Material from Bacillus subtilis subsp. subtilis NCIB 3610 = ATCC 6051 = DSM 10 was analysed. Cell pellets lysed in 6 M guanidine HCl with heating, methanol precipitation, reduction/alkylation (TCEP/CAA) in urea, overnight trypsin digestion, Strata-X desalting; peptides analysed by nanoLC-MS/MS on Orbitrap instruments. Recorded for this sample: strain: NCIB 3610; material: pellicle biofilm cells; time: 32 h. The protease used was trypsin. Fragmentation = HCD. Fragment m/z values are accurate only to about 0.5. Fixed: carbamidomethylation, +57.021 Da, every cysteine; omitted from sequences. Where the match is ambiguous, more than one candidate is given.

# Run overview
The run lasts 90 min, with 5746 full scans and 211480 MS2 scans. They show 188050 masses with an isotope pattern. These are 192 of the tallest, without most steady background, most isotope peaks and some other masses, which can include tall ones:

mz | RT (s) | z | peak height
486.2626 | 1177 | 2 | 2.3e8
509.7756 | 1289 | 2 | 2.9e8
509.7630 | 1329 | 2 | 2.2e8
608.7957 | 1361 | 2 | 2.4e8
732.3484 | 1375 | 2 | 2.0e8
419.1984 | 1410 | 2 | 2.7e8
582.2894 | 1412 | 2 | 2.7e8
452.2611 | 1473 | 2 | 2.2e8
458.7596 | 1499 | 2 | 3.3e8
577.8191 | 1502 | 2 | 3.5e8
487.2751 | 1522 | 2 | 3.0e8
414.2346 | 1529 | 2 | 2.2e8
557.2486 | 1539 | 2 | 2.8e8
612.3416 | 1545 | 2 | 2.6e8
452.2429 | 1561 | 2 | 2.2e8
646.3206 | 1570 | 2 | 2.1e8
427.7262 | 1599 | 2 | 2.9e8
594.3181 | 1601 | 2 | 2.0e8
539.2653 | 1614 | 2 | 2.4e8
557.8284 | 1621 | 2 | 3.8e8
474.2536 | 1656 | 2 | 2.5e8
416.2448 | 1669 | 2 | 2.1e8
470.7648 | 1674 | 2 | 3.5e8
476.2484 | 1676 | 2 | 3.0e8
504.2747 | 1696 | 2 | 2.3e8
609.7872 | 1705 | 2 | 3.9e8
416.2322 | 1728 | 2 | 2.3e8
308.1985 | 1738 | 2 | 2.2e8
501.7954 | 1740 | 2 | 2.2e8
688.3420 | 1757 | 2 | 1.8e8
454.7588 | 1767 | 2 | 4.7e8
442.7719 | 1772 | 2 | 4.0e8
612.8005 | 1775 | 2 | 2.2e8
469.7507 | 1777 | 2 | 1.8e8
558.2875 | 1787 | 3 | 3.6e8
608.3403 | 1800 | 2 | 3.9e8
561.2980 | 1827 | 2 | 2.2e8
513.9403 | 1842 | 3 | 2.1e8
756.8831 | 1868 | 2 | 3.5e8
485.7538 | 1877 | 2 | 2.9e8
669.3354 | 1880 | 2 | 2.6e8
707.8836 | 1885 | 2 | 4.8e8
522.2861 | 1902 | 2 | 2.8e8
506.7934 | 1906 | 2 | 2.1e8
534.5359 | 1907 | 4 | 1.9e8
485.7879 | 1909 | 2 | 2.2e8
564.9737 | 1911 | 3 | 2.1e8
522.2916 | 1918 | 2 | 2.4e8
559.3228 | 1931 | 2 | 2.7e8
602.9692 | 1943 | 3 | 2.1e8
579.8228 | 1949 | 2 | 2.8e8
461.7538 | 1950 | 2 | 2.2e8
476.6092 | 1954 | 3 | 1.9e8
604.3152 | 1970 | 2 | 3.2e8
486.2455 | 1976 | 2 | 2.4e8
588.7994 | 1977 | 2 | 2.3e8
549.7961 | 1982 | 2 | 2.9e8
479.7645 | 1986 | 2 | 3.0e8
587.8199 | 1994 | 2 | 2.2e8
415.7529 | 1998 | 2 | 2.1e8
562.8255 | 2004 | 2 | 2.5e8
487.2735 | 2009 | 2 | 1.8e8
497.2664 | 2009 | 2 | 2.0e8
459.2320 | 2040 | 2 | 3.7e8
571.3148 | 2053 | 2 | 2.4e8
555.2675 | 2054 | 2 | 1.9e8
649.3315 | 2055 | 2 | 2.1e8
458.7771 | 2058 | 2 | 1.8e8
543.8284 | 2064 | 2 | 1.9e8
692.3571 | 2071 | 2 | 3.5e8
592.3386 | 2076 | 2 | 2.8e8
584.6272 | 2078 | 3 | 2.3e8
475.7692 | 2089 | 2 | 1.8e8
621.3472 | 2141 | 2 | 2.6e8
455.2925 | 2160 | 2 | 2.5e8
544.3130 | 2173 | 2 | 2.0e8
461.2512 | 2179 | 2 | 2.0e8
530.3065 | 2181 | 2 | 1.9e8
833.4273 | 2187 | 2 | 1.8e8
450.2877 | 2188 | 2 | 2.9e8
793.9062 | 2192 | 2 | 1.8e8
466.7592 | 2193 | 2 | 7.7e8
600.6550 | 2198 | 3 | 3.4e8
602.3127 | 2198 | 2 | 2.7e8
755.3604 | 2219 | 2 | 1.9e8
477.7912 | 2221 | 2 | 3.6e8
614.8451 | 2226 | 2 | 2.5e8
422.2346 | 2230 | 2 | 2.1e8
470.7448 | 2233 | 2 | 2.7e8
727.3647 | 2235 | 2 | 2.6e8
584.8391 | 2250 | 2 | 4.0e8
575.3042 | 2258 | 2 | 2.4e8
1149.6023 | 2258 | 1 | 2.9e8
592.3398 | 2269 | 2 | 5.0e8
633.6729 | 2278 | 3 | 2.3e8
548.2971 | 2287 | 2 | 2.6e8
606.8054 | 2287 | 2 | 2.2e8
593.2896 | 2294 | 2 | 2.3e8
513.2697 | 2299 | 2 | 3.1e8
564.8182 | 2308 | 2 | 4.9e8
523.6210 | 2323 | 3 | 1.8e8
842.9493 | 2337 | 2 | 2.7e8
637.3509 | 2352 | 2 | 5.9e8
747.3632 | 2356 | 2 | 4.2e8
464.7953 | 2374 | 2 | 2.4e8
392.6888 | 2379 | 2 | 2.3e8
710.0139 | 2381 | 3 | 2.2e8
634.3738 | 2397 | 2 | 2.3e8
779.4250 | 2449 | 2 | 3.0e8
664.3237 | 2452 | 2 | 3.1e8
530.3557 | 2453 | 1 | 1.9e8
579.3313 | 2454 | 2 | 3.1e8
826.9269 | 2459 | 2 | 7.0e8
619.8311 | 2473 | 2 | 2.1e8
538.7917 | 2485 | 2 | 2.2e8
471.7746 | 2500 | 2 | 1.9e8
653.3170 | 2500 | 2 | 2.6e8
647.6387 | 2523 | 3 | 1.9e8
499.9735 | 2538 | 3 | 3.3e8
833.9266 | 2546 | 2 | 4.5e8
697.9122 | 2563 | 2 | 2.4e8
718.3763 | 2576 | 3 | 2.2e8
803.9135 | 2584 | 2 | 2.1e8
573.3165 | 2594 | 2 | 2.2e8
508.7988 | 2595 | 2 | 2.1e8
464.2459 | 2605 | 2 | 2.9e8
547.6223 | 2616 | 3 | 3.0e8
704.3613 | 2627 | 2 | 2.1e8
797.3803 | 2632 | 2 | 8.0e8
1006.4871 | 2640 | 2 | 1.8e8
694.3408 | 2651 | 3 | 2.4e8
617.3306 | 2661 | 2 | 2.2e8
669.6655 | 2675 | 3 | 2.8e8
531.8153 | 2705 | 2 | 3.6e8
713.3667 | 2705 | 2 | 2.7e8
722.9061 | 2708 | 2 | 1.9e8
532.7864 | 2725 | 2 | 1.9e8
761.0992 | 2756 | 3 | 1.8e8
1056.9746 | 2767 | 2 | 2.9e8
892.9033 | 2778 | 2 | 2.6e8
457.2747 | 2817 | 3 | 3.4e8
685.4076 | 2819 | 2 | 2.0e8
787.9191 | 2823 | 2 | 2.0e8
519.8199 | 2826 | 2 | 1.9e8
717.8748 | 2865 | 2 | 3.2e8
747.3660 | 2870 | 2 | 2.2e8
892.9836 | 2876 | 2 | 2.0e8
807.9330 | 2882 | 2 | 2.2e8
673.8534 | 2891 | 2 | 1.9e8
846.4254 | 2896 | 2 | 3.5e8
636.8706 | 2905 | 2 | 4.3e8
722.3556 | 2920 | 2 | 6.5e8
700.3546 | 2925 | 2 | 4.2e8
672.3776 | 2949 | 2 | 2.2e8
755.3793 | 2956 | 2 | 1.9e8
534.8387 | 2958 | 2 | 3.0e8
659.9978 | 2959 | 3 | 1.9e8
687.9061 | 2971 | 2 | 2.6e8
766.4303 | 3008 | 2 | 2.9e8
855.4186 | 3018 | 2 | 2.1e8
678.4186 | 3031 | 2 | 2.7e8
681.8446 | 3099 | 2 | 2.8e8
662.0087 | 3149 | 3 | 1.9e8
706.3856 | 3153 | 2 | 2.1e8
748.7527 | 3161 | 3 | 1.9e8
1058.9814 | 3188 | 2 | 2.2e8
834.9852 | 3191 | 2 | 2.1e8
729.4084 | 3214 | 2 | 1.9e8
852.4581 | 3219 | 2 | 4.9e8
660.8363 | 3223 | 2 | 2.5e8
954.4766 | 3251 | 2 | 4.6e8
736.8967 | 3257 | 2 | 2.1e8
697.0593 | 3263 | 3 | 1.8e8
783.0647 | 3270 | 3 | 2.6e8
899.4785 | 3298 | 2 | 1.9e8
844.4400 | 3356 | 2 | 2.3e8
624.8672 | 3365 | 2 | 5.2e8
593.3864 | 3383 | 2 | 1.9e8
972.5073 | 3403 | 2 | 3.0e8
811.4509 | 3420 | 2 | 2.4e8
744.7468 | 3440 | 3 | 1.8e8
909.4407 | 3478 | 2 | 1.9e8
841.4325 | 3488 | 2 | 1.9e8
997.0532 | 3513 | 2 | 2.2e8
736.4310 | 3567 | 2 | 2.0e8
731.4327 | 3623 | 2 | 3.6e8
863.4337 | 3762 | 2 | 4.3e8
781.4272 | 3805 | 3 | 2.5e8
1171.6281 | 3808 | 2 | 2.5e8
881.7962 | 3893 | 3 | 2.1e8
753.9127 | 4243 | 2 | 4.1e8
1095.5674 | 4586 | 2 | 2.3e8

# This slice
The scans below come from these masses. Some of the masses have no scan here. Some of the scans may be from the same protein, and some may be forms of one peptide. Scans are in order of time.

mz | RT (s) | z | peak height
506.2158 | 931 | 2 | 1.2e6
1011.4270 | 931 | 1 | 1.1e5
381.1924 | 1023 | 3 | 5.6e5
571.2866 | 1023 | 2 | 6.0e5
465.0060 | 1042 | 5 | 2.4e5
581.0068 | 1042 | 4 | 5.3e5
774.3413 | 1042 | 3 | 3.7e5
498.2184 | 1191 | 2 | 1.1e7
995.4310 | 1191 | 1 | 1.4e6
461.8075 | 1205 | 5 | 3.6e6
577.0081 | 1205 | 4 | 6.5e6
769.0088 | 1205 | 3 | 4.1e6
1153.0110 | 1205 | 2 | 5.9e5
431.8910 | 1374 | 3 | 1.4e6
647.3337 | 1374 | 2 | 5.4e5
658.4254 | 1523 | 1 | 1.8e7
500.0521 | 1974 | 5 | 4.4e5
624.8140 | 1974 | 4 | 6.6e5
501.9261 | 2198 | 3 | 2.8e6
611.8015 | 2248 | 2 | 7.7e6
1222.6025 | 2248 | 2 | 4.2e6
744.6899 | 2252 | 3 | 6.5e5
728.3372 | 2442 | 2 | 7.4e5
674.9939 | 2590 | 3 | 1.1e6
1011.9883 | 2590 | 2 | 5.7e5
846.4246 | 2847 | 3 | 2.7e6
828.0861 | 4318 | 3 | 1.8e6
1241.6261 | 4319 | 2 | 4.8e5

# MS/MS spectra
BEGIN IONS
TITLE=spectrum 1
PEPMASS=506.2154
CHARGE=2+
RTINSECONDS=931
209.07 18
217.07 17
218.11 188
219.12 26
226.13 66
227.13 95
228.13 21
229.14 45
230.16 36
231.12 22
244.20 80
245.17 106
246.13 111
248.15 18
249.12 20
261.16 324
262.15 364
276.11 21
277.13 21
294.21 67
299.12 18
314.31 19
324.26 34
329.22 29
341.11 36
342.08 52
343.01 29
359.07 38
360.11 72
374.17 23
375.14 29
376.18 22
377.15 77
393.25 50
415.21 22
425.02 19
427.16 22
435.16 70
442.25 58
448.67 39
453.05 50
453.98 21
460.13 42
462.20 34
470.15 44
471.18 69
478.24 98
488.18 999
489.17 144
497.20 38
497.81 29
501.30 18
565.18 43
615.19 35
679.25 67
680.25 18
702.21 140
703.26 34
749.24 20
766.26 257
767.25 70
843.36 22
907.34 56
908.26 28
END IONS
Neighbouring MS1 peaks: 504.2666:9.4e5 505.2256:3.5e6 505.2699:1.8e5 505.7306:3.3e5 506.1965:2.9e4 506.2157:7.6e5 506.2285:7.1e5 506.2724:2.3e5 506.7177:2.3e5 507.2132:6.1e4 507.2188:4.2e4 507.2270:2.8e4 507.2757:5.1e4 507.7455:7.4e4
Plausible peptides: {"NMSNGDVM[+15.9949]K": "99%"}
Protein: Peptidyl-prolyl cis-trans isomerase B (ppiB, P35137)
Fragment assignments:
218.11,a2+
229.14,b2-NH3+
246.13,b2+
277.13,y2-NH3+
294.21,y2+
393.25,y3+
679.25,y6+
680.25,y6+ 13C
766.26,y7+
767.25,y7+ 13C

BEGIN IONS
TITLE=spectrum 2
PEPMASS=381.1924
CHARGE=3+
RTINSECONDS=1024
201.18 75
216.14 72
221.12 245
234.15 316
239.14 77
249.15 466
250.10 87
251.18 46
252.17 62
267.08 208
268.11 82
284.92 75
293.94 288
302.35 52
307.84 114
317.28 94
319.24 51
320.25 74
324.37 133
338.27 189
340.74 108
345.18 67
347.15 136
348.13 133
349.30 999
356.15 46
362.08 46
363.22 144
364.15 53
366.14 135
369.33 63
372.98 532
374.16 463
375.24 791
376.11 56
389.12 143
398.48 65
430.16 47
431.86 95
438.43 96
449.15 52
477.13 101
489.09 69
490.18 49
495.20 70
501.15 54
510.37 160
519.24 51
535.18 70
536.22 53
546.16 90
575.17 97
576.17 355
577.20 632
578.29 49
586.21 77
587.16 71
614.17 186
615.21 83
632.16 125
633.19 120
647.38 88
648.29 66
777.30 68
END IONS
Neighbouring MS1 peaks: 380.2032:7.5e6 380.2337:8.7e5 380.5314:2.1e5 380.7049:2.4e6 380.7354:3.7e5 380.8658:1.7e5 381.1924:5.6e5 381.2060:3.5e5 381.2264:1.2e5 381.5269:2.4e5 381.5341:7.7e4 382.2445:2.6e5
Plausible peptides: {"EHVEHYISK": "99%"}
Protein: Ribosomal RNA small subunit methyltransferase I (rsmI, P37544)
Fragment assignments:
216.14,y2-H2O+
234.15,y2+
249.15,b2-H2O+
267.08,b2+
307.84,b5-H2O++
324.37,y5++
338.27,y8+++ or a3+
347.15,y3+
366.14,b3+
375.24,precursor-H2O+++
389.12,b6-H2O++ or y6++
438.43,y7++
477.13,b4-H2O+
495.20,b4+
510.37,y4+
632.16,b5+
647.38,y5+
777.30,b6-H2O+

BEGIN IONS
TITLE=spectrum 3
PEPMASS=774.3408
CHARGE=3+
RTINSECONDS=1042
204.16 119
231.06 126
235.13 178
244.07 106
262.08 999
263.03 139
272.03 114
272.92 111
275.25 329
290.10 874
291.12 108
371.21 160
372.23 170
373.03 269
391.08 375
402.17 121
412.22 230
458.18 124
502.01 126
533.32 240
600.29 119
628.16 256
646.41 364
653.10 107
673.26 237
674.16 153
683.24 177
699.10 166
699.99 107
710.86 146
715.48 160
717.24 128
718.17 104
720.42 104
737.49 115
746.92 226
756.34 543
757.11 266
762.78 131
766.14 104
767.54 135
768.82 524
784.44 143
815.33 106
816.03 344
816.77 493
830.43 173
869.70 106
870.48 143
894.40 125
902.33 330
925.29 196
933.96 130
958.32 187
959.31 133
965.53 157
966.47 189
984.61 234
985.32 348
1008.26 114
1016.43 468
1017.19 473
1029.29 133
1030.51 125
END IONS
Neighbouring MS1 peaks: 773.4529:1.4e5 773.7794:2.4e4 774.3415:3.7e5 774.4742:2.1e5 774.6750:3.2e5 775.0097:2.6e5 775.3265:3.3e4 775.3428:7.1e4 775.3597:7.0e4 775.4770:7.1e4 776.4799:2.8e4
Plausible peptides: {"CETEGNPHTHEAGALSM[+15.9949]AHAGK": "95%"}
Protein: Peptidyl-prolyl cis-trans isomerase B (ppiB, P35137)
Fragment assignments:
204.16,y2+
262.08,a2+
272.03,b2-H2O+
275.25,y3+
290.10,b2+
391.08,b3+
412.22,y4+
673.26,b12-H2O++ or b6-H2O+
699.10,y14++
710.86,b13++
717.24,y7+
767.54,y15++
816.03,y16++
830.43,y8+
925.29,b8+
958.32,y10+
959.31,y10+ 13C
1016.43,y20++

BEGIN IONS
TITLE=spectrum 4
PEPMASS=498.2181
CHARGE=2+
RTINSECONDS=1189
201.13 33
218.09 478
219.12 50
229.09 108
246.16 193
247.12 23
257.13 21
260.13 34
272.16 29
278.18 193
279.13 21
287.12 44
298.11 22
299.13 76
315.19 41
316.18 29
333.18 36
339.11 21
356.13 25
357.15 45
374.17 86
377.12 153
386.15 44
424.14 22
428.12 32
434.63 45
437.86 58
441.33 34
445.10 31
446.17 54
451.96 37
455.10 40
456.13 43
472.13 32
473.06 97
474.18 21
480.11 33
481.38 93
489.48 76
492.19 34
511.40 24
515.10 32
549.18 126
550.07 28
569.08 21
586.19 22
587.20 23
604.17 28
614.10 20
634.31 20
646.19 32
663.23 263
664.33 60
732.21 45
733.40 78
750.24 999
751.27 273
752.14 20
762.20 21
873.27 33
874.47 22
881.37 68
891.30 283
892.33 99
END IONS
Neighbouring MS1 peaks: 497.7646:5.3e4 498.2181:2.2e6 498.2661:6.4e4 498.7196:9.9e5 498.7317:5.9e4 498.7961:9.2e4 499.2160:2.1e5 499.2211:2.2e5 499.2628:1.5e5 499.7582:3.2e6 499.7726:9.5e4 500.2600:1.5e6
Relative to scan 1, the neutral mass is about 15.99 Da lighter. Recurring here: scan 1's b2+. Shifted by that mass: scan 1's y2+ to 278.18, y3+ to 377.12, y6+ to 663.23, y7+ to 750.24.
Plausible peptides: {"NMSNGDVMK": "99%"}
Protein: Peptidyl-prolyl cis-trans isomerase B (ppiB, P35137)
Fragment assignments:
218.09,a2+
229.09,b2-NH3+
246.16,b2+
278.18,y2+
333.18,b3+
377.12,y3+
492.19,y4+
549.18,y5+
550.07,y5+ 13C
646.19,y6-NH3+
663.23,y6+
664.33,y6+ 13C
750.24,y7+
751.27,y7+ 13C
881.37,y8+

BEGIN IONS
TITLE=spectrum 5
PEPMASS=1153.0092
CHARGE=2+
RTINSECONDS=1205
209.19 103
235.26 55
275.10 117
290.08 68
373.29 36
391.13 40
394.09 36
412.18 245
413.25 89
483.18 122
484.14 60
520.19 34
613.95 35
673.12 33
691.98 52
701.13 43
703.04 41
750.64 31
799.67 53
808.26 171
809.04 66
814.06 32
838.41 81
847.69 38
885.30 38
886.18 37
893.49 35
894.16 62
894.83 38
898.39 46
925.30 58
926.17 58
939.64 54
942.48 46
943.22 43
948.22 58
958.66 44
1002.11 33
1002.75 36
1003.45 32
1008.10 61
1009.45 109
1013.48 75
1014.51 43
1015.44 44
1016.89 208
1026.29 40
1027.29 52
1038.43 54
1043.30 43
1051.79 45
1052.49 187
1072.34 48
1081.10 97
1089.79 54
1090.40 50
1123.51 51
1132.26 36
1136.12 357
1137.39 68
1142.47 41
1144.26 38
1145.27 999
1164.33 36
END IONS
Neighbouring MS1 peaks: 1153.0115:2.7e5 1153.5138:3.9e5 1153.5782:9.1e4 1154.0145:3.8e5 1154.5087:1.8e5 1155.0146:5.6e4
Relative to scan 3, the neutral mass is about 16.00 Da lighter. Shared peaks include that scan's b2+, b3+, b8+, y3+ and y4+. Shifted by that mass, divided by the ion's charge: that scan's y10+ to 942.48, y16++ to 808.26.
Plausible peptides: {"CETEGNPHTHEAGALSMAHAGK": "99%"}
Protein: Peptidyl-prolyl cis-trans isomerase B (ppiB, P35137)
Fragment assignments:
275.10,y3+
290.08,b2+
391.13,b3+
412.18,y4+
413.25,y4+ 13C
483.18,y5+
520.19,b4+
673.12,b6-H2O+
808.26,y16++
925.30,b8+
942.48,y10+
1009.45,b9-NH3+
1013.48,y11+
1014.51,y11+ 13C
1026.29,b9+
1142.47,y12+
1145.27,b10-H2O+

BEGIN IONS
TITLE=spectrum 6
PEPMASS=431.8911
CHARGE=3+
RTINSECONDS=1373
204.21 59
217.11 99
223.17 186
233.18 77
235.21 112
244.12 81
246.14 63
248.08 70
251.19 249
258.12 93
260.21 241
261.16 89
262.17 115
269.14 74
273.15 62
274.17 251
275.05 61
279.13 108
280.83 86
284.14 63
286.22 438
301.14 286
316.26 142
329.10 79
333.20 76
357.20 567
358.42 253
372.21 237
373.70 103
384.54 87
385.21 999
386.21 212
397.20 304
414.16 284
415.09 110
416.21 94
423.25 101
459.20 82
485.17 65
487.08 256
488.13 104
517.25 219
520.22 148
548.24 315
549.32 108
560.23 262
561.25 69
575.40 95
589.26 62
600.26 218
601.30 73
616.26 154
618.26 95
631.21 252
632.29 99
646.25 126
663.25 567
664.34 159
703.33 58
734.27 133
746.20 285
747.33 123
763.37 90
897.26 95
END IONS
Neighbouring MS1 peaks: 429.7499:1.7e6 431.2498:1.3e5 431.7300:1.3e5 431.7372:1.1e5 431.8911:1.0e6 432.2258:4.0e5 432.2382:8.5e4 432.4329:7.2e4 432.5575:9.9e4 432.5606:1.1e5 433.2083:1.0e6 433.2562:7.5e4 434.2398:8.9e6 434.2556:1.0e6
Plausible peptides: {"REVYDAYHIK": "99%"}
Protein: Ribosomal RNA small subunit methyltransferase I (rsmI, P37544)
Fragment assignments:
258.12,a2+
260.21,y2+
269.14,b2-NH3+
280.83,y4++
286.22,b2+
316.26,y5++
357.20,a3+
373.70,y6++
385.21,b3+
386.21,b3+ 13C
397.20,y3+
520.22,a4+
548.24,b4+
549.32,b4+ 13C
560.23,y4+
561.25,y4+ 13C
663.25,b5+
664.34,b5+ 13C
734.27,b6+
897.26,b7+

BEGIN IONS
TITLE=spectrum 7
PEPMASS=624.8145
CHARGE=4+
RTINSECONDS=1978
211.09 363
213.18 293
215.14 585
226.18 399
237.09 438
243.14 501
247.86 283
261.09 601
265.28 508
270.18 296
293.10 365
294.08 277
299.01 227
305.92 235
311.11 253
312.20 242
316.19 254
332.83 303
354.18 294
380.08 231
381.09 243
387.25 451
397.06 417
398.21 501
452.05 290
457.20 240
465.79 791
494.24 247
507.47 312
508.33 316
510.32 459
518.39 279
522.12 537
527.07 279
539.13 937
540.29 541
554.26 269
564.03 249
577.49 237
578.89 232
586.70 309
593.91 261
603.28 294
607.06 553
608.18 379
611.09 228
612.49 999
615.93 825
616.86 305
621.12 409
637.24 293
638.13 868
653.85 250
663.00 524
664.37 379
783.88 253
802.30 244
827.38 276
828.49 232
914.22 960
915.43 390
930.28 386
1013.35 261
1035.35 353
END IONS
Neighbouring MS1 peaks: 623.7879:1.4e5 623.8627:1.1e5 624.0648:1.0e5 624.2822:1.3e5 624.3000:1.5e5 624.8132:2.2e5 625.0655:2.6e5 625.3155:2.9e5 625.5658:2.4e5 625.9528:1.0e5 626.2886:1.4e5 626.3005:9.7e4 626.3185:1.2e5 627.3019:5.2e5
Plausible peptides: {"KLCHVYEIETPLVSYHEHNK": "99%"}
Protein: Ribosomal RNA small subunit methyltransferase I (rsmI, P37544)
Fragment assignments:
261.09,y2+
270.18,b4++
380.08,y3-H2O+
381.09,y3-NH3+
398.21,y3+
465.79,b7++
522.12,b8++ or b4-NH3+
527.07,y4+
539.13,b4+
586.70,b9++
603.28,y10-H2O++
612.49,y10++
637.24,b10++
638.13,b5+
663.00,y11++
664.37,y5+
783.88,y13++
827.38,y6+
914.22,y7+
930.28,b7+ or y15++
1013.35,y8+

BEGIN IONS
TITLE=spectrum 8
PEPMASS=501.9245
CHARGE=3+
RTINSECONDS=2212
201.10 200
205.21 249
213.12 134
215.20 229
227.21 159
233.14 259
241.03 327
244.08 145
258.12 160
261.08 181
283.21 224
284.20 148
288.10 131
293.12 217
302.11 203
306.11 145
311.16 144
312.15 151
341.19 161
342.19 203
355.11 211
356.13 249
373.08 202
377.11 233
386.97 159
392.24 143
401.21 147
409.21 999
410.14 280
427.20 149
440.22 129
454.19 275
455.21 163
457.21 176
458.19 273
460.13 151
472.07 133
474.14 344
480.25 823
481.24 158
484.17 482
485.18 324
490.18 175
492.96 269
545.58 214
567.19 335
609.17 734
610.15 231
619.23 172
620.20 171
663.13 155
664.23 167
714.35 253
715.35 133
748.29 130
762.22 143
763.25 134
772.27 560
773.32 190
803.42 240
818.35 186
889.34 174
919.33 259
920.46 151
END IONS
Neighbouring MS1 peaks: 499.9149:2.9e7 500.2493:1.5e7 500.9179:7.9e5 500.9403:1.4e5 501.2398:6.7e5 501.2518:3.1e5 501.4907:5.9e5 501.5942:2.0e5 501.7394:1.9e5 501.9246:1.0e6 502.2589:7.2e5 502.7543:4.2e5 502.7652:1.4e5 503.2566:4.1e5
Plausible peptides: {"QETIIFYEAPHR": "99%"}
Protein: Ribosomal RNA small subunit methyltransferase I (rsmI, P37544)
Fragment assignments:
241.03,b2-NH3+ or y4++
258.12,b2+
312.15,y2+
409.21,y3+
410.14,y3+ 13C
454.19,b4-H2O+
460.13,y7++
472.07,b4+
480.25,y4+
481.24,y4+ 13C
567.19,b5-H2O+
609.17,y5+
610.15,y5+ 13C
772.27,y6+
773.32,y6+ 13C
919.33,y7+
920.46,y7+ 13C

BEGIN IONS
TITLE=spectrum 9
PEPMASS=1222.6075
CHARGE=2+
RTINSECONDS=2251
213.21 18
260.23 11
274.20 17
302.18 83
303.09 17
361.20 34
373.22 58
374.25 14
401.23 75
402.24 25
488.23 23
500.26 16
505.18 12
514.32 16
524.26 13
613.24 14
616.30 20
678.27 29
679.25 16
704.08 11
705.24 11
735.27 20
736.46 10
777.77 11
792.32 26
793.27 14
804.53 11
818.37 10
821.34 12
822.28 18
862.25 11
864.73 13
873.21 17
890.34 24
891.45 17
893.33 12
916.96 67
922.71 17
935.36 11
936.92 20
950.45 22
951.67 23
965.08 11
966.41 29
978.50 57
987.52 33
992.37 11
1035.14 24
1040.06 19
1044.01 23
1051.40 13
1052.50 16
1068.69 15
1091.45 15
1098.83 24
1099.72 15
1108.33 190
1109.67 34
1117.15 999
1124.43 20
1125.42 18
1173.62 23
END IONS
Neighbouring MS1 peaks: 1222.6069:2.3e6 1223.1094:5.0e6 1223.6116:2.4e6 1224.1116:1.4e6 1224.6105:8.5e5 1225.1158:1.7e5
Plausible peptides: {"VIPGFVSQGGCPHGTGTGGPGYTIK": "99%"}
Protein: Peptidyl-prolyl cis-trans isomerase B (ppiB, P35137)
Fragment assignments:
361.20,y3+
678.27,y6+
679.25,y6+ 13C
792.32,y8+
793.27,y8+ 13C
950.45,y10+
966.41,y20++
1108.33,y12+

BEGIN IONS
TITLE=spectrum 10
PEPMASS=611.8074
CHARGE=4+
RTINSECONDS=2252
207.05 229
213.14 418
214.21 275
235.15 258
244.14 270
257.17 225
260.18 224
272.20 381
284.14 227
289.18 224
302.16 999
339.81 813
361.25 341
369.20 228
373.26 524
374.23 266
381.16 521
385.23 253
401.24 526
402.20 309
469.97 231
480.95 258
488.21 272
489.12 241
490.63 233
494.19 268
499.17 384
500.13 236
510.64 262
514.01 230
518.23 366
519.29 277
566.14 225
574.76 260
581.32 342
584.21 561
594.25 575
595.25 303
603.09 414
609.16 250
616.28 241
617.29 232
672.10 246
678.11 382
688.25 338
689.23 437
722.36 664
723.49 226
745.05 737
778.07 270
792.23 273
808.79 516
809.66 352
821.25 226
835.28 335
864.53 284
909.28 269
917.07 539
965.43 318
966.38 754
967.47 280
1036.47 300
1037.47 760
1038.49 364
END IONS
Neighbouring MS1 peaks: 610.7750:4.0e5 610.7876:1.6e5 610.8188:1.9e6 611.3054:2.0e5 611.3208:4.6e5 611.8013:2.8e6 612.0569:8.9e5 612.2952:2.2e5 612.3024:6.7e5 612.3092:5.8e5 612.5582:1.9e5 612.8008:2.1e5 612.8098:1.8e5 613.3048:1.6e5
The same neutral mass as scan 9, at another charge and at about the same time. Recurring here: that scan's y3+, y8+ and y20++.
Plausible peptides: {"VIPGFVSQGGCPHGTGTGGPGYTIK": "90%"}
Protein: Peptidyl-prolyl cis-trans isomerase B (ppiB, P35137)
Fragment assignments:
213.14,b2+
260.18,y2+
339.81,y6++
361.25,y3+
581.32,y5+
672.10,y14++
745.05,y23+++
792.23,y8+
808.79,y17++
966.38,y20++

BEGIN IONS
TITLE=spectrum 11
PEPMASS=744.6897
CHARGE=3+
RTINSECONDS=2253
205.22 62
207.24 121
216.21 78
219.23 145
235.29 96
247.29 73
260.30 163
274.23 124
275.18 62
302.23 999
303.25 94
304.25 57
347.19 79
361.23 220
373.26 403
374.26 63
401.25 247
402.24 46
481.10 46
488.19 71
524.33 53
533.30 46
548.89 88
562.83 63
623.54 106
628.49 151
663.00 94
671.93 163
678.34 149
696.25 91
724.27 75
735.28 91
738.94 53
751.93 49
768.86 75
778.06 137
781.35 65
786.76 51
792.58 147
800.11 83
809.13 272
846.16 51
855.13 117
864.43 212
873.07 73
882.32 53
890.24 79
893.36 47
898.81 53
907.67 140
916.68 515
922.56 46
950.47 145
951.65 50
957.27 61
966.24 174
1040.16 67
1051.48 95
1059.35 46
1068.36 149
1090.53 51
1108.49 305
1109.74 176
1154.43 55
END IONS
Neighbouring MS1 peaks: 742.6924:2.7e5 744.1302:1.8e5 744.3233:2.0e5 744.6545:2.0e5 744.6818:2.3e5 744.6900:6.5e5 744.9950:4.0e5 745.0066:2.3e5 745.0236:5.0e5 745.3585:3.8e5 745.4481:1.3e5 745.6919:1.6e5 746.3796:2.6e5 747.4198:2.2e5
Relative to scan 9, the neutral mass is about 212.15 Da lighter. Recurring here: that scan's y3+, y6+, y8+, y10+, y12+ and y20++.
Plausible peptides: {"PGFVSQGGCPHGTGTGGPGYTIK": "99%"}
Protein: Peptidyl-prolyl cis-trans isomerase B (ppiB, P35137)
Fragment assignments:
260.30,y2+
274.23,a3+
302.23,b3+
361.23,y3+
373.26,a4+
401.25,b4+
402.24,b4+ 13C
488.19,b5+
524.33,y4+
562.83,b11++
623.54,y13++
663.00,y14-H2O++
671.93,y14++
678.34,y6+
735.28,y7+
751.93,y15++
768.86,b17-H2O++
778.06,b17++
792.58,y8+
800.11,y17-H2O++
809.13,y17++
855.13,b19++
873.07,y18++
890.24,b9+
893.36,y9+
907.67,y19-H2O++
916.68,y19++
950.47,y10+
951.65,y10+ 13C
966.24,y20++
1051.48,y11+
1068.36,y22++
1090.53,y12-H2O+
1108.49,y12+

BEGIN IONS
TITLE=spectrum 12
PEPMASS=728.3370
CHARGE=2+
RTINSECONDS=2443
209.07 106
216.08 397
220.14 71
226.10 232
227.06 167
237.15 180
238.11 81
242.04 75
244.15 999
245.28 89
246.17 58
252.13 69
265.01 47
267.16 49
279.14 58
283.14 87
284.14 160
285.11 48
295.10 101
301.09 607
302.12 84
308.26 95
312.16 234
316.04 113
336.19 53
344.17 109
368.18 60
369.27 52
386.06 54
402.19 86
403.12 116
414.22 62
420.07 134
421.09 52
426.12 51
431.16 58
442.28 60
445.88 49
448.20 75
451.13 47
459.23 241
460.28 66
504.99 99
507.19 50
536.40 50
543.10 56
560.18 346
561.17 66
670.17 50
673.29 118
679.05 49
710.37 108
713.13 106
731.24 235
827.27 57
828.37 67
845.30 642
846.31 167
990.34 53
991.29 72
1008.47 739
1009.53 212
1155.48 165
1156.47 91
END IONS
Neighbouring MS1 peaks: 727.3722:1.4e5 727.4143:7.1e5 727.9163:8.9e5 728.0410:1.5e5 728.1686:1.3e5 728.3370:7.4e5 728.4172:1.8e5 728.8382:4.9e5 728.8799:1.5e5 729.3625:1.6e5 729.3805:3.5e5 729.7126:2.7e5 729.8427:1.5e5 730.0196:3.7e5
Plausible peptides: {"NEGFYDGLTFHR": "99%"}
Protein: Peptidyl-prolyl cis-trans isomerase B (ppiB, P35137)
Fragment assignments:
216.08,a2+
226.10,b2-H2O+
244.15,b2+
283.14,b3-H2O+
284.14,b3-NH3+
295.10,y2-NH3+
301.09,b3+
312.16,y2+
420.07,a4+
431.16,b4-NH3+
442.28,y3-NH3+
448.20,b4+
459.23,y3+
460.28,y3+ 13C
504.99,y8++
560.18,y4+
561.17,y4+ 13C
673.29,y5+
827.27,y7-H2O+
828.37,y7-NH3+
845.30,y7+
846.31,y7+ 13C
990.34,y8-H2O+
1008.47,y8+
1009.53,y8+ 13C
1155.48,y9+
1156.47,y9+ 13C

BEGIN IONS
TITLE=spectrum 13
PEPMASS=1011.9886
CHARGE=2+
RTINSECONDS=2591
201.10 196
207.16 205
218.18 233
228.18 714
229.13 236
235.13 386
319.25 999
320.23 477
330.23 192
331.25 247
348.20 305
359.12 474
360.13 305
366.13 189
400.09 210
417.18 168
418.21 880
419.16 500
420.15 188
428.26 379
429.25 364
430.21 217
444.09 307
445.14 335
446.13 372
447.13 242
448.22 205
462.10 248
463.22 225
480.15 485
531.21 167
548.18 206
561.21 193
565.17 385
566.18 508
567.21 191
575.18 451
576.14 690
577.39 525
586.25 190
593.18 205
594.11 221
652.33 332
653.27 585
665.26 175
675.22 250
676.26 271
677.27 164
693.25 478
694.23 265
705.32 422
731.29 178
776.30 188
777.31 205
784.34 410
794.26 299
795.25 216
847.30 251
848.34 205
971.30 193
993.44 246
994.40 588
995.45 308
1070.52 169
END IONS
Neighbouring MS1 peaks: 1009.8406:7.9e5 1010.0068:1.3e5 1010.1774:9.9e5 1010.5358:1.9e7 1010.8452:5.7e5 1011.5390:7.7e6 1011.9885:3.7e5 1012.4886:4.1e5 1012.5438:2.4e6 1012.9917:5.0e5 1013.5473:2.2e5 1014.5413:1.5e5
Plausible peptides: {"DTGGSQFFIVHEPQPHLN": "90%"}
Protein: Peptidyl-prolyl cis-trans isomerase B (ppiB, P35137)
Fragment assignments:
228.18,y2-H2O+
331.25,b4+
366.13,y3-NH3+
400.09,b5-H2O+
418.21,b5+
480.15,y4+
665.26,a7+
675.22,b7-H2O+
676.26,b7-NH3+
693.25,b7+
694.23,b7+ 13C
705.32,y6+
971.30,y8+
1070.52,y9+

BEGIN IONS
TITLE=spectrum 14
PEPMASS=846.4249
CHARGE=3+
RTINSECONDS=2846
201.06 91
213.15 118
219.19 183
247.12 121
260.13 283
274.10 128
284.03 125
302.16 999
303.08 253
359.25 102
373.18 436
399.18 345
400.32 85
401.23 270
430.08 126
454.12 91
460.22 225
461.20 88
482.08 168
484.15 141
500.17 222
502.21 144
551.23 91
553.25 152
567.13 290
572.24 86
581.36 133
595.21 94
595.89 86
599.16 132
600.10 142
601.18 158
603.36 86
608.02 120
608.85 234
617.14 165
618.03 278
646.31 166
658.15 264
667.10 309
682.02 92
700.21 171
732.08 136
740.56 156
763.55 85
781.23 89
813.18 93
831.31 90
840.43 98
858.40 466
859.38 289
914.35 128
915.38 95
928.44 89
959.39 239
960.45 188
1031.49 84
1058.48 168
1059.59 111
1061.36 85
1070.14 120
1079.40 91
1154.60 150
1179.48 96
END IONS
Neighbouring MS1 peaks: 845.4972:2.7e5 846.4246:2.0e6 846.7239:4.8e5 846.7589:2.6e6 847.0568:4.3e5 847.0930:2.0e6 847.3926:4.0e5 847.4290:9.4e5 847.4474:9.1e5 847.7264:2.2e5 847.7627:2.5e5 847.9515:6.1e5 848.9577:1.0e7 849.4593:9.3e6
Plausible peptides: no reliable match

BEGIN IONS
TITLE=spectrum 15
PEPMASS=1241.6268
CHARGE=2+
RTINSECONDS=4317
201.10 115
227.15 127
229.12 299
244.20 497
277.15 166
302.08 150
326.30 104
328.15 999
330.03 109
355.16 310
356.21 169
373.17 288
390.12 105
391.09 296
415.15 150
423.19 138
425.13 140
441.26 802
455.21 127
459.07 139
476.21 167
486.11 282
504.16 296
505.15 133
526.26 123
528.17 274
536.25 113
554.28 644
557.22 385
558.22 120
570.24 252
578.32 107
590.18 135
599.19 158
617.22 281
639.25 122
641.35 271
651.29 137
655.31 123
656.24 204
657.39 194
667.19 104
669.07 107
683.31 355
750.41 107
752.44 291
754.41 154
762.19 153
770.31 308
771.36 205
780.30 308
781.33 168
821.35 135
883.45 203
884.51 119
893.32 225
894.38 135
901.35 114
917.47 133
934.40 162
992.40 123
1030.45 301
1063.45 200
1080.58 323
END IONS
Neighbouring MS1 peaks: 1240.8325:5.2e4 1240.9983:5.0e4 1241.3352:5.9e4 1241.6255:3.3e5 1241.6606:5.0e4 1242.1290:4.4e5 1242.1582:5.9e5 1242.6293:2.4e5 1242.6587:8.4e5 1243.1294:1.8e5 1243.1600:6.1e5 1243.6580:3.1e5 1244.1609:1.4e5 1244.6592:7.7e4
Plausible peptides: {"SDMGILYLVPTPIGNLEDMTFR": "90%"}
Protein: Ribosomal RNA small subunit methyltransferase I (rsmI, P37544)
Fragment assignments:
373.17,b4-H2O+
391.09,b4+
423.19,y3+
476.21,a5+
486.11,b5-H2O+
504.16,b5+
505.15,b5+ 13C
536.25,y4-H2O+
554.28,y4+
599.19,b6-H2O+
617.22,b6+
651.29,y5-H2O+
780.30,b7+
781.33,b7+ 13C
893.32,b8+
992.40,b9+

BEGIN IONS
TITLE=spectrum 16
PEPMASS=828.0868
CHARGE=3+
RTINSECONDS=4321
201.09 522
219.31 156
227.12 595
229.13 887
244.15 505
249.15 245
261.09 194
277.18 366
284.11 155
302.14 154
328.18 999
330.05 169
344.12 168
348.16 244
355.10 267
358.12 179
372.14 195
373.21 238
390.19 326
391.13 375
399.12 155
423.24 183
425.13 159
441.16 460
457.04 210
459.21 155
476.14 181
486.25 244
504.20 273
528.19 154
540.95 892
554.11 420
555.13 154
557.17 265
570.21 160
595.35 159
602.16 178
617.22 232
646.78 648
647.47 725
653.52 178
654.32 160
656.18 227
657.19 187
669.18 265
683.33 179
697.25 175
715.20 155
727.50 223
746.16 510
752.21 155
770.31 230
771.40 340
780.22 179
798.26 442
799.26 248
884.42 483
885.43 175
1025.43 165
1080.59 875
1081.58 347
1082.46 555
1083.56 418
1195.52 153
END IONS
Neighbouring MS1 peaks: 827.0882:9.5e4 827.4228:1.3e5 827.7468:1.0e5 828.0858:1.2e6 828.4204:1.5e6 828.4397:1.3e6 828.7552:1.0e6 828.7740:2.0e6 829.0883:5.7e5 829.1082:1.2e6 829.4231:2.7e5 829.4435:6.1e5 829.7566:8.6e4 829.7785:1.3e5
Same neutral mass as scan 15, at another charge and at about the same time. The peaks in common include scan 15's b4+, b5+, b6+, b7+, y3+ and y4+.
Plausible peptides: {"SDMGILYLVPTPIGNLEDMTFR": "99%"}
Protein: Ribosomal RNA small subunit methyltransferase I (rsmI, P37544)
Fragment assignments:
391.13,b4+
423.24,y3+
476.14,a5+
504.20,b5+
554.11,y4+
555.13,y4+ 13C
617.22,b6+
646.78,y11++
669.18,y5+
697.25,y12++
746.16,y13++
780.22,b7+
798.26,y6+
799.26,y6+ 13C
1025.43,y8+
1082.46,y9+
1083.56,y9+ 13C
1195.52,y10+

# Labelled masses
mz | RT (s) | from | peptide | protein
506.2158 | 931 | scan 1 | NMSNGDVM[+15.9949]K | ppiB
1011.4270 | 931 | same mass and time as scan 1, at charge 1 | NMSNGDVM[+15.9949]K | ppiB
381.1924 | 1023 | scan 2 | EHVEHYISK | rsmI
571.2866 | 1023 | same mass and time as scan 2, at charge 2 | EHVEHYISK | rsmI
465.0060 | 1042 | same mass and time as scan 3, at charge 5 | CETEGNPHTHEAGALSM[+15.9949]AHAGK | ppiB
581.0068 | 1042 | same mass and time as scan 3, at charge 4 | CETEGNPHTHEAGALSM[+15.9949]AHAGK | ppiB
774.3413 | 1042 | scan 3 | CETEGNPHTHEAGALSM[+15.9949]AHAGK | ppiB
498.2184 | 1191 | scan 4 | NMSNGDVMK | ppiB
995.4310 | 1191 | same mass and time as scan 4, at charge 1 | NMSNGDVMK | ppiB
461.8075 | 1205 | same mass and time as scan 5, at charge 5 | CETEGNPHTHEAGALSMAHAGK | ppiB
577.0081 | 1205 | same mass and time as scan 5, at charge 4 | CETEGNPHTHEAGALSMAHAGK | ppiB
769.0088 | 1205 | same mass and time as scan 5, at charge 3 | CETEGNPHTHEAGALSMAHAGK | ppiB
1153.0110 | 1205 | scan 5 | CETEGNPHTHEAGALSMAHAGK | ppiB
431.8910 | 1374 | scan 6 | REVYDAYHIK | rsmI
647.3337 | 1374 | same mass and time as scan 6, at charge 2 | REVYDAYHIK | rsmI
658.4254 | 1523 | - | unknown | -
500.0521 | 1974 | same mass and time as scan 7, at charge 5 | KLCHVYEIETPLVSYHEHNK | rsmI
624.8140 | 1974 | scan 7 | KLCHVYEIETPLVSYHEHNK | rsmI
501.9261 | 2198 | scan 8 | QETIIFYEAPHR | rsmI
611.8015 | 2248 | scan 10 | VIPGFVSQGGCPHGTGTGGPGYTIK | ppiB
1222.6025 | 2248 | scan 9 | VIPGFVSQGGCPHGTGTGGPGYTIK | ppiB
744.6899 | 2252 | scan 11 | PGFVSQGGCPHGTGTGGPGYTIK | ppiB
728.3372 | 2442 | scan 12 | NEGFYDGLTFHR | ppiB
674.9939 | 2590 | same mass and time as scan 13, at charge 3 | DTGGSQFFIVHEPQPHLN | ppiB
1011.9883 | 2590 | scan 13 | DTGGSQFFIVHEPQPHLN | ppiB
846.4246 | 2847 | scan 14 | unknown | -
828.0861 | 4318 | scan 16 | SDMGILYLVPTPIGNLEDMTFR | rsmI
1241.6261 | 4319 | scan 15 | SDMGILYLVPTPIGNLEDMTFR | rsmI

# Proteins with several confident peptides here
- Scans 1, 3, 4, 5, 9, 10, 11, 12 and 13: 6 peptides of Peptidyl-prolyl cis-trans isomerase B (ppiB, P35137). These scans cover residues 35-111 and 129-137 of its 143 residues.
- Scans 2, 6, 7, 8, 15 and 16: 5 peptides of Ribosomal RNA small subunit methyltransferase I (rsmI, P37544). These scans cover residues 12-33, 54-73, 166-177, 254-262 and 282-291 of its 292 residues.